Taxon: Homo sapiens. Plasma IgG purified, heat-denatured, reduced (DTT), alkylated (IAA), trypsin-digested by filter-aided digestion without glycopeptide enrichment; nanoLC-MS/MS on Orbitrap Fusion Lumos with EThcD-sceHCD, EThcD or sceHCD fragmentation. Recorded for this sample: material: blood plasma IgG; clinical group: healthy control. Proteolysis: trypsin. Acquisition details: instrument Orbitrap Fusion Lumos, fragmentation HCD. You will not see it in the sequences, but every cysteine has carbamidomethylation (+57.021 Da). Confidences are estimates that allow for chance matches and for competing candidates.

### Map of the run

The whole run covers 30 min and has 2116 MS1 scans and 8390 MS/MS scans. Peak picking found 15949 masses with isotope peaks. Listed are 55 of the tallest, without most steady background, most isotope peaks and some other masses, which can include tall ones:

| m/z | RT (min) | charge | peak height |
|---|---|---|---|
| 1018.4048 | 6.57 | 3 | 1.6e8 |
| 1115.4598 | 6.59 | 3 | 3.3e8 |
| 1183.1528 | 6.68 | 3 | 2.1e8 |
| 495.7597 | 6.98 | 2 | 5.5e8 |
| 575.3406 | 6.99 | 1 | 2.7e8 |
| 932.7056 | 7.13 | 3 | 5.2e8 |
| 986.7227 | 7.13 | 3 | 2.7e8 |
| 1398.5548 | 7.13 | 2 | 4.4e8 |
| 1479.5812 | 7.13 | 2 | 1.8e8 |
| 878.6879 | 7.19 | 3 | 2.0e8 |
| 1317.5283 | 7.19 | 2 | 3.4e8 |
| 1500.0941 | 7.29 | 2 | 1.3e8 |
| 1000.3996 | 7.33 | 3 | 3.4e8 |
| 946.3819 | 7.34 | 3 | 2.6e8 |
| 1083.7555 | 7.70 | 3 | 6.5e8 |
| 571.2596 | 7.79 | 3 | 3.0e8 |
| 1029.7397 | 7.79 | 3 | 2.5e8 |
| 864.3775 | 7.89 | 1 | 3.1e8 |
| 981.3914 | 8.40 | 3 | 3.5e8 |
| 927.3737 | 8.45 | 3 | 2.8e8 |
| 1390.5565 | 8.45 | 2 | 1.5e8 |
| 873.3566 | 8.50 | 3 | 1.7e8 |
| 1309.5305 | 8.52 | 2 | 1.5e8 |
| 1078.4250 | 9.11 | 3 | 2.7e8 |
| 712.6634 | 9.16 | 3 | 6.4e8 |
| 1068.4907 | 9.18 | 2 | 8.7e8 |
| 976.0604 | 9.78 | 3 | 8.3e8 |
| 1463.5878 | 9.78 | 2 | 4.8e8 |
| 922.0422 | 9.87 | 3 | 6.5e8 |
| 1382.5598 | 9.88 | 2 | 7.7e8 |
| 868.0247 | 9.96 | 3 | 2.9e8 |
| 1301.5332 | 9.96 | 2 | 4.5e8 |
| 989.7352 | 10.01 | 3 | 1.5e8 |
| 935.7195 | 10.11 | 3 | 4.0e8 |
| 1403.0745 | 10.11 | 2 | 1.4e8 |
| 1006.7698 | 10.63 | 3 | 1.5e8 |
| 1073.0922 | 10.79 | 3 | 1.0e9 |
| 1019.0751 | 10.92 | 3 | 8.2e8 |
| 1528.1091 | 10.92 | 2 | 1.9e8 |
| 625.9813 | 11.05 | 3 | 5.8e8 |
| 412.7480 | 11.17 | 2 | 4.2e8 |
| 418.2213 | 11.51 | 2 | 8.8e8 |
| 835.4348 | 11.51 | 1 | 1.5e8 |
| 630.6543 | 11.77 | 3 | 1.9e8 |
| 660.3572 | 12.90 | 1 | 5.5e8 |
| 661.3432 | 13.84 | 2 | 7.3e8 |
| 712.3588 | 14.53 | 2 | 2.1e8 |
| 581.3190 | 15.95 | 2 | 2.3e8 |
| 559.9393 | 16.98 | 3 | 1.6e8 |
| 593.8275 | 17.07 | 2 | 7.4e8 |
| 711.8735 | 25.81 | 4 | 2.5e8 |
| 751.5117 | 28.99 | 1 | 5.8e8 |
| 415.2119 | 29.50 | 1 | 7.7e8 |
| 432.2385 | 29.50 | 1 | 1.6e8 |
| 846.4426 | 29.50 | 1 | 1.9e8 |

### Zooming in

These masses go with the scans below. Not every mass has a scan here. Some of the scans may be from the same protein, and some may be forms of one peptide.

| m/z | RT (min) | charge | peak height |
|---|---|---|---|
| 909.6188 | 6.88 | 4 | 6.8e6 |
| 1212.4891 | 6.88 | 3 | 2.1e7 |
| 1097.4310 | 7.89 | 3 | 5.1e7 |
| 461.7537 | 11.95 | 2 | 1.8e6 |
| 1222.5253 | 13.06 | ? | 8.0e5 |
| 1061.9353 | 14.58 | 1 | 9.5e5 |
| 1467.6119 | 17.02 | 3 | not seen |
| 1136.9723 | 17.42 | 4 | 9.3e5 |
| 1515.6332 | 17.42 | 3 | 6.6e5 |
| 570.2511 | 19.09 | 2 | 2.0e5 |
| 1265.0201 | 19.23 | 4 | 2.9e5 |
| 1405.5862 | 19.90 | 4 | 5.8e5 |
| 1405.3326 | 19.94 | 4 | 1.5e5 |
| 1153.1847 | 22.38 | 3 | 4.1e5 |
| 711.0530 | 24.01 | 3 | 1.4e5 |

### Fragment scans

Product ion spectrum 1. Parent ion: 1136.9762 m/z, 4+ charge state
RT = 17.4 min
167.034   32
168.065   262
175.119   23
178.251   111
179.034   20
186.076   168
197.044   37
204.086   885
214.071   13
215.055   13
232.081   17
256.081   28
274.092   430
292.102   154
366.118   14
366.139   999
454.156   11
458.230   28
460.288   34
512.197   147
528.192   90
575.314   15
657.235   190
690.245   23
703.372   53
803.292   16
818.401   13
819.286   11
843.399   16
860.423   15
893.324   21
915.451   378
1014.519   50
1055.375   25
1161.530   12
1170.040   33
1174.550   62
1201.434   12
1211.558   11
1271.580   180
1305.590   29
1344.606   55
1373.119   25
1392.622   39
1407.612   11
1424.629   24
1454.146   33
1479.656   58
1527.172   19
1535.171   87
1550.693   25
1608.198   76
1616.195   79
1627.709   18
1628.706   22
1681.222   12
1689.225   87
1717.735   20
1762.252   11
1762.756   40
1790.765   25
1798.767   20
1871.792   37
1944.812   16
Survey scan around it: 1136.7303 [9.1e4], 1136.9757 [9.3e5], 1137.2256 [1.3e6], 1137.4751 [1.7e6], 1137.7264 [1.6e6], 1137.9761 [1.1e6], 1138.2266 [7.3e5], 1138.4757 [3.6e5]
Proposed sequence: GLTFQQNASSMCVPDQDTAIR carrying about 2206 Da of N-glycan of unsettled composition - highly likely
From: Immunoglobulin heavy constant mu (IGHM, P01871) (or a close relative)
Labelled peaks: oxonium HexNAc-2H2O (168.065), y1 (175.119), oxonium HexNAc-H2O (186.076), oxonium HexNAc (204.086), oxonium NeuAc-H2O (274.092), oxonium NeuAc (292.102), oxonium HexHexNAc (366.139), y8++ (458.230), y4 (460.288), oxonium HexHexNAcFuc (512.197), oxonium Hex2HexNAc (528.192), y5 (575.314), oxonium HexHexNAcNeuAc (657.235), y6 (703.372), y7 (818.401), b8-NH3 (843.399), b8 (860.423), y8 (915.451), y9 (1014.519), Y0++ (1170.040), y10 (1174.550), Y1++ (1271.580), y11 (1305.590), Y1+Fuc++ (1344.606), Y2++ (1373.119), y12 (1392.622), b13-NH3 (1407.612), b13 (1424.629), Y3++ (1454.146), y13 (1479.656), Y4++ (1535.171), y14 (1550.693), Y5++ (1616.195)

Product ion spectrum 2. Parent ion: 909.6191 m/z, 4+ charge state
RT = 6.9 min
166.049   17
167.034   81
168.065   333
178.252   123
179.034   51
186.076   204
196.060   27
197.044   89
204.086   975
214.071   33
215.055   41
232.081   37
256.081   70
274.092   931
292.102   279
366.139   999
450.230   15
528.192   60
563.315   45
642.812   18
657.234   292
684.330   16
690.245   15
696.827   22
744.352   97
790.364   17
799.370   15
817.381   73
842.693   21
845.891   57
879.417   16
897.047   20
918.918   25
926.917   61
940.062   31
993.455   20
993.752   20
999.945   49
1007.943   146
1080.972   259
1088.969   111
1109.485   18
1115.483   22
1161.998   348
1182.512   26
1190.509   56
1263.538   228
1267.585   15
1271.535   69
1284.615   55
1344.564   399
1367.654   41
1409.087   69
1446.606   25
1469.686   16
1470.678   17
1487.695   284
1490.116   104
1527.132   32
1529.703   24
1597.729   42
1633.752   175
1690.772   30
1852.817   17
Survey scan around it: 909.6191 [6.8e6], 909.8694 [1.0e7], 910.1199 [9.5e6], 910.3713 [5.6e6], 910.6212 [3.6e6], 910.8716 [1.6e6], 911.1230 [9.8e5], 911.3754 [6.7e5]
Proposed sequence: YKN(+2350.83)NSDISSTR - highly likely
From: Immunoglobulin heavy constant mu (IGHM, P01871)
Labelled peaks: oxonium HexNAc-2H2O (168.065), oxonium HexNAc-H2O (186.076), oxonium HexNAc (204.086), oxonium NeuAc-H2O (274.092), oxonium NeuAc (292.102), oxonium HexHexNAc (366.139), y4 (450.230), oxonium Hex2HexNAc (528.192), y5 (563.315), Y0++ (642.812), oxonium HexHexNAcNeuAc (657.234), Y1++ (744.352), b7-H2O (817.381), Y2++ (845.891), y8 (879.417), Y2+Fuc++ (918.918), Y3++ (926.917), y9 (993.455), Y4++ (1007.943), Y5++ (1088.969), Y0 (1284.615), Y1 (1487.695), Y1+Fuc (1633.752), Y2 (1690.772), Y3 (1852.817)

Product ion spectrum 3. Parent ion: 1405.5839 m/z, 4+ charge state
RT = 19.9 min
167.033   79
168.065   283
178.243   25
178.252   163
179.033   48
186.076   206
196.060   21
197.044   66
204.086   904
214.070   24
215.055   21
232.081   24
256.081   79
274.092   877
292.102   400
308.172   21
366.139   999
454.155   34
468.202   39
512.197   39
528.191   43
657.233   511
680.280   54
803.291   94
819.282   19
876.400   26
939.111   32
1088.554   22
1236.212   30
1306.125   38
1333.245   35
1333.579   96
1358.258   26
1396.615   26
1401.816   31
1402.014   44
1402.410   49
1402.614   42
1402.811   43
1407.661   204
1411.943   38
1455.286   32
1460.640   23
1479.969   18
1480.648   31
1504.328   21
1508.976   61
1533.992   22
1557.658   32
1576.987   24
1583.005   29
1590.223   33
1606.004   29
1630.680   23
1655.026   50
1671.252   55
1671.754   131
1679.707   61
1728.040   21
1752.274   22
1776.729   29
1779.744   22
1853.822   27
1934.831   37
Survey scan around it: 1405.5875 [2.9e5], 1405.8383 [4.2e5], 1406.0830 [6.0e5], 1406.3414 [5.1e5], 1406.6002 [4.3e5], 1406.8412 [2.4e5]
Proposed sequence: LGHCPDPVLVNGEFSSSGPVN(+3007.06)VSDK via the M+1 peak - highly likely
From: C4b-binding protein beta chain (C4BPB, P20851)
Labelled peaks: oxonium HexNAc-2H2O (168.065), oxonium HexNAc-H2O (186.076), oxonium HexNAc (204.086), oxonium NeuAc-H2O (274.092), oxonium NeuAc (292.102), b3 (308.172), oxonium HexHexNAc (366.139), b4 (468.202), oxonium HexHexNAcFuc (512.197), oxonium Hex2HexNAc (528.191), oxonium HexHexNAcNeuAc (657.233), b6 (680.280), b8 (876.400), b10 (1088.554), Y0++ (1306.125), Y1++ (1407.661), Y3++ (1590.223), Y4++ (1671.252), Y4++ isotope (1671.754), Y5++ (1752.274), b18 (1853.822)

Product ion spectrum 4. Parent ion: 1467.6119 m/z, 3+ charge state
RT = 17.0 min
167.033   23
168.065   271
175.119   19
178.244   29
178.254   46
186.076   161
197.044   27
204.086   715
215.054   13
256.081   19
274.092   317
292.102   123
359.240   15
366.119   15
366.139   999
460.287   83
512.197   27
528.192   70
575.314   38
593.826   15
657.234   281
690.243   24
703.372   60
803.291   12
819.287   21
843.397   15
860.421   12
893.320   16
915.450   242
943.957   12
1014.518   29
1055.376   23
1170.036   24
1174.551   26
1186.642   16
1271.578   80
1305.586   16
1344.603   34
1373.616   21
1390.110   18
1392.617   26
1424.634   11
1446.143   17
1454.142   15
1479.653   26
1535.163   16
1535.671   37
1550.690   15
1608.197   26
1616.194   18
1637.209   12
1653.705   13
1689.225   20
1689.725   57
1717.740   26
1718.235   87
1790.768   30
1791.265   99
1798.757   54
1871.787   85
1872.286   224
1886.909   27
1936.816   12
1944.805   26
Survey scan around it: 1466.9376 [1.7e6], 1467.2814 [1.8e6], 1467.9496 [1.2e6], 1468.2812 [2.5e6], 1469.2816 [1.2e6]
Proposed sequence: GLTFQQN(+2059.73)ASSMCVPDQDTAIR via the M+2 peak - highly likely
From: Immunoglobulin heavy constant mu (IGHM, P01871) (or a close relative)
Labelled peaks: oxonium HexNAc-2H2O (168.065), y1 (175.119), oxonium HexNAc-H2O (186.076), oxonium HexNAc (204.086), oxonium NeuAc-H2O (274.092), oxonium NeuAc (292.102), y3 (359.240), oxonium HexHexNAc (366.139), y4 (460.287), oxonium HexHexNAcFuc (512.197), oxonium Hex2HexNAc (528.192), y5 (575.314), oxonium HexHexNAcNeuAc (657.234), y6 (703.372), b8-NH3 (843.397), b8 (860.421), y8 (915.450), y9 (1014.518), Y0++ (1170.036), y10 (1174.551), Y1++ (1271.578), y11 (1305.586), Y1+Fuc++ (1344.603), y12 (1392.617), b13 (1424.634), Y2+Fuc++ (1446.143), Y3++ (1454.142), y13 (1479.653), Y4++ (1535.163), Y4++ isotope (1535.671), y14 (1550.690), Y5++ (1616.194)

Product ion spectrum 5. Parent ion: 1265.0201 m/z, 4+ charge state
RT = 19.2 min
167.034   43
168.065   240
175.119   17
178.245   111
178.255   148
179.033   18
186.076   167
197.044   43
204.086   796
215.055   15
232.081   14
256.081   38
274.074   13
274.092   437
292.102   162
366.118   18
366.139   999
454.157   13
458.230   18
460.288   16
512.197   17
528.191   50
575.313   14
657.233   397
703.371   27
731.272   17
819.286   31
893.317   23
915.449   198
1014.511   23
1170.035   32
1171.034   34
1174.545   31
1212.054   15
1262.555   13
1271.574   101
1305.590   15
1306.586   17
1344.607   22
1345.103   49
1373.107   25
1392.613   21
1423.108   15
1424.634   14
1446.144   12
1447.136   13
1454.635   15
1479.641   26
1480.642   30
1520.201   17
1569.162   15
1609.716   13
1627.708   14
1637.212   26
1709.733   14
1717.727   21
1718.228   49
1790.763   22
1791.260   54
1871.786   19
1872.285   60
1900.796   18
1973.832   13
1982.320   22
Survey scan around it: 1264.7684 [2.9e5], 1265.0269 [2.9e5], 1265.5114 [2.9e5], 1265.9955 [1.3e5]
Proposed sequence: GLTFQQN(+2715.96)ASSMCVPDQDTAIR via the M+2 peak - highly likely
From: Immunoglobulin heavy constant mu (IGHM, P01871) (or a close relative)
Labelled peaks: oxonium HexNAc-2H2O (168.065), y1 (175.119), oxonium HexNAc-H2O (186.076), oxonium HexNAc (204.086), oxonium NeuAc-H2O (274.092), oxonium NeuAc (292.102), oxonium HexHexNAc (366.139), y8++ (458.230), y4 (460.288), oxonium HexHexNAcFuc (512.197), oxonium Hex2HexNAc (528.191), y5 (575.313), oxonium HexHexNAcNeuAc (657.233), y6 (703.371), y8 (915.449), y9 (1014.511), Y0++ (1170.035), y10 (1174.545), Y1++ (1271.574), y11 (1305.590), y11 isotope (1306.586), Y1+Fuc++ (1344.607), Y1+Fuc++ isotope (1345.103), Y2++ (1373.107), y12 (1392.613), b13 (1424.634), Y2+Fuc++ (1446.144), y13 (1479.641), y13 isotope (1480.642)

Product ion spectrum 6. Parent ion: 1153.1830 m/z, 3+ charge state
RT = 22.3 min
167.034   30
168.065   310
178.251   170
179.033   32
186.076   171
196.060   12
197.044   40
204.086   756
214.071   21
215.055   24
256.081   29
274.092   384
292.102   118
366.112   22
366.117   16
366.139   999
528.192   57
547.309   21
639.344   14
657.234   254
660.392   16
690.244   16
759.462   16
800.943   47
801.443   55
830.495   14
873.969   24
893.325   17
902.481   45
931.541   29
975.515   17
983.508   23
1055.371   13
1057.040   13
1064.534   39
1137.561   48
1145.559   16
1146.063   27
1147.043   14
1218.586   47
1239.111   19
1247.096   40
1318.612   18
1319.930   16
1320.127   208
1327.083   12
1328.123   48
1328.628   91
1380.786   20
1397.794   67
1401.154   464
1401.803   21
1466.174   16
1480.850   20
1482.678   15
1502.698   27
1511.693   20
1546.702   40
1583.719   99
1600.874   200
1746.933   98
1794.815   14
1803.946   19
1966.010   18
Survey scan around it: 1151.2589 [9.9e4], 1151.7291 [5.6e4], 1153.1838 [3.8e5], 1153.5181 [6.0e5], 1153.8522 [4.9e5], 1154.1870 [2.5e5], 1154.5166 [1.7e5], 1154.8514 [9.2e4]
Proposed sequence: VPGN(+2059.73)VTAVLGETLK - highly likely
From: Polymeric immunoglobulin receptor (PIGR, P01833)
Labelled peaks: oxonium HexNAc-2H2O (168.065), oxonium HexNAc-H2O (186.076), oxonium HexNAc (204.086), oxonium NeuAc-H2O (274.092), oxonium NeuAc (292.102), oxonium HexHexNAc (366.139), oxonium Hex2HexNAc (528.192), y5 (547.309), b7 (639.344), oxonium HexHexNAcNeuAc (657.234), y6 (660.392), y7 (759.462), Y1++ (800.943), Y1++ isotope (801.443), y8 (830.495), Y1+Fuc++ (873.969), Y2++ (902.481), y9 (931.541), Y2+Fuc++ (975.515), Y3++ (983.508), Y4++ (1064.534), Y5++ (1145.559), Y5++ isotope (1146.063), Y0 (1397.794), Y1 (1600.874), Y1+Fuc (1746.933), Y2 (1803.946), Y3 (1966.010)

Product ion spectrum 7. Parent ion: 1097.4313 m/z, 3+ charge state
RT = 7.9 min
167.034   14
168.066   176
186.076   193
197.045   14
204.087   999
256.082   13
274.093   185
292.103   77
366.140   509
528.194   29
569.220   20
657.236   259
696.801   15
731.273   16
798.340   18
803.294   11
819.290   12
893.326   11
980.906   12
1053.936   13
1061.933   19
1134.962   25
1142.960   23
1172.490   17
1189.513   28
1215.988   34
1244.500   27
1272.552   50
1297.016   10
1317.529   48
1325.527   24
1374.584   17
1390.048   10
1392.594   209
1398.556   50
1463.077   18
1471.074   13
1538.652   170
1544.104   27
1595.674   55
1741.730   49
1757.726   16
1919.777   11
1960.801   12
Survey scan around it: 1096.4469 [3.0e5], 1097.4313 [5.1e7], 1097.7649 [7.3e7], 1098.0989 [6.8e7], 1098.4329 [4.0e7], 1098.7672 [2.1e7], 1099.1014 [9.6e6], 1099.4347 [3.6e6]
Proposed sequence: unidentified

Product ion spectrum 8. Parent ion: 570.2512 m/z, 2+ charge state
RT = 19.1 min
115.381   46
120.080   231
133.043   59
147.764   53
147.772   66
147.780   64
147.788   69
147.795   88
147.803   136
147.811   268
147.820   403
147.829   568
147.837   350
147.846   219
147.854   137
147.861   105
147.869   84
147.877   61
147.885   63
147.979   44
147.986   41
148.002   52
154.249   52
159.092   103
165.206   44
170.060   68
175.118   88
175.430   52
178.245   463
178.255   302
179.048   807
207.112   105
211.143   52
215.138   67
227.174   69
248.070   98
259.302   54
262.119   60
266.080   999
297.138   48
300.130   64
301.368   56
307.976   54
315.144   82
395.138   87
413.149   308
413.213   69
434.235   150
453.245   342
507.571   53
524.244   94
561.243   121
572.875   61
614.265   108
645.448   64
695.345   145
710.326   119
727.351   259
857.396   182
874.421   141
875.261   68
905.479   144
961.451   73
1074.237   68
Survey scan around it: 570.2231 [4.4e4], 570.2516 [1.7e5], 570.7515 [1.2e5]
Proposed sequence: WQQGNIFSC - almost certain
From: Immunoglobulin heavy constant gamma 3 (IGHG3, P01860)
Labelled peaks: immonium F (120.080), immonium C(cam) (133.043), immonium W (159.092), y1 (179.048), y2-H2O (248.070), y2 (266.080), b2-H2O (297.138), internal-QGN (300.130), b2 (315.144), y3-H2O (395.138), y3 (413.149), internal-QGNI (413.213), p-H2O++ (561.243), b5 (614.265), b6-NH3 (710.326), b6 (727.351), b7-NH3 (857.396), b7 (874.421), b8 (961.451)

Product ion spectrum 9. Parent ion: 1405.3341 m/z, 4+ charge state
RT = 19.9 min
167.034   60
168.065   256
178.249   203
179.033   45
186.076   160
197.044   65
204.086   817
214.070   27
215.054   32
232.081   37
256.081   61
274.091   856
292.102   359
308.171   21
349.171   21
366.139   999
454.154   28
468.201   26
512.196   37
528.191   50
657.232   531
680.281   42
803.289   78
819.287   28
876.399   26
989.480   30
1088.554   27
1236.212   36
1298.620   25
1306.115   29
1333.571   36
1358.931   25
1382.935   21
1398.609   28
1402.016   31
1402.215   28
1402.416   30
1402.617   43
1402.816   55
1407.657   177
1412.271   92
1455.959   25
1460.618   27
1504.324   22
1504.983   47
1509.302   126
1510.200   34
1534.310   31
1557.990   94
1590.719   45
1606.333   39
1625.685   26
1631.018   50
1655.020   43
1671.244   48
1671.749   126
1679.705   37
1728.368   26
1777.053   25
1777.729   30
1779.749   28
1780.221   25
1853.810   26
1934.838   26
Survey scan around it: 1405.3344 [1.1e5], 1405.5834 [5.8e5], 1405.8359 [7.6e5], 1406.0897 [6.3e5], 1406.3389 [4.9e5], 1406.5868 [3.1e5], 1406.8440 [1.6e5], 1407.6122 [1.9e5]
Proposed sequence: LGHCPDPVLVNGEFSSSGPVN(+3007.06)VSDK - highly likely
From: C4b-binding protein beta chain (C4BPB, P20851)
Labelled peaks: oxonium HexNAc-2H2O (168.065), oxonium HexNAc-H2O (186.076), oxonium HexNAc (204.086), oxonium NeuAc-H2O (274.091), oxonium NeuAc (292.102), b3 (308.171), y3 (349.171), oxonium HexHexNAc (366.139), b4 (468.201), oxonium HexHexNAcFuc (512.196), oxonium Hex2HexNAc (528.191), oxonium HexHexNAcNeuAc (657.232), b6 (680.281), b8 (876.399), b9 (989.480), b10 (1088.554), Y0++ (1306.115), Y1++ (1407.657), Y4++ (1671.244), Y4++ isotope (1671.749)

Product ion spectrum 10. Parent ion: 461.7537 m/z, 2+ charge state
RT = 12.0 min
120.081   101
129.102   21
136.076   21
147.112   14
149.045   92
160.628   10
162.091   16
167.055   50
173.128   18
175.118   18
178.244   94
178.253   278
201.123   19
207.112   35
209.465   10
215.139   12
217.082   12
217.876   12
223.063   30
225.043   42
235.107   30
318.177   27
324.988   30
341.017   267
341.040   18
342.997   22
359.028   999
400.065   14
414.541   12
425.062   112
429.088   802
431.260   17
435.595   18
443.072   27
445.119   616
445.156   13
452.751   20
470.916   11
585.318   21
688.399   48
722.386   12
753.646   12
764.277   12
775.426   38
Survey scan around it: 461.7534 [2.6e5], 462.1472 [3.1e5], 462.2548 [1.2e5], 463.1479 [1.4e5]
Proposed sequence: FSGSLIGNK - less likely or FSGSILGNK - less likely
Mass alone cannot separate the I and L versions.
From: Immunoglobulin lambda variable 8-61 (IGLV8-61, A0A075B6I0), if the peptide is right
Labelled peaks under the best match: immonium F (120.081), y1-H2O (129.102), y1 (147.112), a2 (207.112), b2 (235.107), y3 (318.177), y4 (431.260), p-H2O++ (452.751), y7 (688.399), y8 (775.426)

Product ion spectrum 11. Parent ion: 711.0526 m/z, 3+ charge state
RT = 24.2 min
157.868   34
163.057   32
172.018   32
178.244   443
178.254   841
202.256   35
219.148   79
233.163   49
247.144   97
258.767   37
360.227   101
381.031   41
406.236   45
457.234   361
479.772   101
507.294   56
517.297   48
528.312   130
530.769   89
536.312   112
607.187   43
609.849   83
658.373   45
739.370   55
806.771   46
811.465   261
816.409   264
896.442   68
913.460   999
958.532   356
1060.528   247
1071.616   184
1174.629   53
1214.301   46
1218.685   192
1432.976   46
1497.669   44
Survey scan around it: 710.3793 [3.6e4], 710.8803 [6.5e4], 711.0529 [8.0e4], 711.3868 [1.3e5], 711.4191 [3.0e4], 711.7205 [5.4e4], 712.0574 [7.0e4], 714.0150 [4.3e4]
Proposed sequence: KGTVAAPSVFIFPPSDEQLK - highly likely
From: Immunoglobulin kappa light chain (P0DOX7)
Labelled peaks: internal-VF-CO (219.148), internal-VF (247.144), internal-VFI (360.227), b9++ (406.236), y8++ (457.234), b10++ (479.772), internal-VFIF (507.294), y4 (517.297), b6 (528.312), y9++ (530.769), b11++ (536.312), b12++ (609.849), b13++ (658.373), b9 (811.465), y7 (816.409), y8-NH3 (896.442), y8 (913.460), b10 (958.532), y9 (1060.528), b11 (1071.616), b12 (1218.685)

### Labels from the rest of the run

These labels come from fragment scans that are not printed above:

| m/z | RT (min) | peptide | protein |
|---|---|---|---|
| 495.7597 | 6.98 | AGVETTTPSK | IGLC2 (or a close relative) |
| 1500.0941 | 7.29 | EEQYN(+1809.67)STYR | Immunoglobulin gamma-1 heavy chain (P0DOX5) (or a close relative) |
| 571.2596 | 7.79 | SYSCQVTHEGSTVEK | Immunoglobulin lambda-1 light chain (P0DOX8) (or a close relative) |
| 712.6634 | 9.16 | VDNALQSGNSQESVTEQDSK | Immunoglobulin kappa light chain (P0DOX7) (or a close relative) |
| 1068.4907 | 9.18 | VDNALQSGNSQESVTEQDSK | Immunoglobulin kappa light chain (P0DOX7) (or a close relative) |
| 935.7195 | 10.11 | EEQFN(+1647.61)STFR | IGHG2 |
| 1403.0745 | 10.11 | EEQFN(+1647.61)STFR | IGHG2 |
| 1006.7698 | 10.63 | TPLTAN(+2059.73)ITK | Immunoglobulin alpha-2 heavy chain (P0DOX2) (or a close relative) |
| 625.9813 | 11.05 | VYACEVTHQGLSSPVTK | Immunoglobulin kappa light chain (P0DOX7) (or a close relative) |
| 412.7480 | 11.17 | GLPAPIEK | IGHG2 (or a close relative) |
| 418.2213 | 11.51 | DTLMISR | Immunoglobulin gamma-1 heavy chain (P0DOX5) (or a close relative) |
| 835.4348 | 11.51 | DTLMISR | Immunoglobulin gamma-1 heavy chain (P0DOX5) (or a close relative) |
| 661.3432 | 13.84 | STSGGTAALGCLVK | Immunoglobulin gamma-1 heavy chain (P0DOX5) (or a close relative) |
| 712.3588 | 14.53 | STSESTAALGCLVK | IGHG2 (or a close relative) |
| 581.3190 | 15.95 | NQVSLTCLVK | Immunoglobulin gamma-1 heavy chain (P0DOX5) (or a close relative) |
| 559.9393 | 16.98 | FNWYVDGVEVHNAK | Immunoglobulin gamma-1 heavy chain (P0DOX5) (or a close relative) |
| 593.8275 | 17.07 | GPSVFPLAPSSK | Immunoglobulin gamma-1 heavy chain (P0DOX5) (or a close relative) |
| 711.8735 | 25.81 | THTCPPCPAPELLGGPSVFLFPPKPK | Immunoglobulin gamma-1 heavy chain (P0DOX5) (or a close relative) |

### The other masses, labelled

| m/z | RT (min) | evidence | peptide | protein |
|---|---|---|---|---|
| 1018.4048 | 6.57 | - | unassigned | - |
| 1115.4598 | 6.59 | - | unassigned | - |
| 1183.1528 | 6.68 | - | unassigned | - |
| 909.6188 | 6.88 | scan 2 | YKN(+2350.83)NSDISSTR | IGHM |
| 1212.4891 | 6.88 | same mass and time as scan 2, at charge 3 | YKN(+2350.83)NSDISSTR | IGHM |
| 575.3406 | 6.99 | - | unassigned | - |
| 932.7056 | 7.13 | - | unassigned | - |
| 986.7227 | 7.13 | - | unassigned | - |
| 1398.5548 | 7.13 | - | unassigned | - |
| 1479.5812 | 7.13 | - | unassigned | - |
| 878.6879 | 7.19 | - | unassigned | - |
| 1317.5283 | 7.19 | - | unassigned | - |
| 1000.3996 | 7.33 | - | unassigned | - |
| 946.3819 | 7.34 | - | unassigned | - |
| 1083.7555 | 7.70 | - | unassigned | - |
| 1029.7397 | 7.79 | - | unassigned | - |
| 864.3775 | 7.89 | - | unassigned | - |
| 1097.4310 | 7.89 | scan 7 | unassigned | - |
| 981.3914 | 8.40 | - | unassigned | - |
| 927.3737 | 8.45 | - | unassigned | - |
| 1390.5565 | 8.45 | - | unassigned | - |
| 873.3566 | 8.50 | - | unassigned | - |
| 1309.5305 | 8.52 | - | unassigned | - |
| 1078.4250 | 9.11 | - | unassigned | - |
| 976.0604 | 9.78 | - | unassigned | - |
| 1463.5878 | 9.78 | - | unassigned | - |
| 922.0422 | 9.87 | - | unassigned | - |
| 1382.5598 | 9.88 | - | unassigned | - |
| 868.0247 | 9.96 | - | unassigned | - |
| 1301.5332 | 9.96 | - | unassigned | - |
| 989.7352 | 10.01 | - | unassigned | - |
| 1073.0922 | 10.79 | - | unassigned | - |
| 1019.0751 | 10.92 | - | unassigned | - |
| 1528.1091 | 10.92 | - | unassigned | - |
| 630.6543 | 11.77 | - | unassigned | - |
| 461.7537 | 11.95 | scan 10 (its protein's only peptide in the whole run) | FSGSLIGNK (only a guess) | IGLV8-61, if the peptide is right (rests on one peptide) |
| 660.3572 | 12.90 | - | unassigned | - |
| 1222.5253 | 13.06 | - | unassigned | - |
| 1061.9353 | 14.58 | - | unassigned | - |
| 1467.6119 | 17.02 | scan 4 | GLTFQQN(+2059.73)ASSMCVPDQDTAIR via the M+2 peak | IGHM (or a close relative) |
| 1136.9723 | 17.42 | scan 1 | GLTFQQNASSMCVPDQDTAIR, glycosylated (about 2206 Da of glycan, composition uncertain) | IGHM (or a close relative) |
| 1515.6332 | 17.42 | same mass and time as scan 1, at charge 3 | GLTFQQNASSMCVPDQDTAIR with an N-glycan of about 2206 Da, composition not settled | IGHM (or a close relative) |
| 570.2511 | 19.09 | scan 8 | WQQGNIFSC | IGHG3 |
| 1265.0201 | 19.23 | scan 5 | GLTFQQN(+2715.96)ASSMCVPDQDTAIR via the M+2 peak | IGHM (or a close relative) |
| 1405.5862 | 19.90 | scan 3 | LGHCPDPVLVNGEFSSSGPVN(+3007.06)VSDK via the M+1 peak | C4BPB |
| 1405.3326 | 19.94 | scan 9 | LGHCPDPVLVNGEFSSSGPVN(+3007.06)VSDK | C4BPB |
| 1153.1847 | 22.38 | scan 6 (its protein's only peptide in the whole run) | VPGN(+2059.73)VTAVLGETLK | PIGR (rests on one peptide) |
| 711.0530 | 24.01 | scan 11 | KGTVAAPSVFIFPPSDEQLK | Immunoglobulin kappa light chain (P0DOX7) |
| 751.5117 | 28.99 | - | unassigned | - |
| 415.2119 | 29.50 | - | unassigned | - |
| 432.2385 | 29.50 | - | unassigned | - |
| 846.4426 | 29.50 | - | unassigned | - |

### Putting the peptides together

- Scans 1, 2, 4 and 5: 2 peptides of Immunoglobulin heavy constant mu (IGHM, P01871). These scans cover residues 44-54 and 203-223 of its 474 residues. 1 of the peptides could also come from a close relative.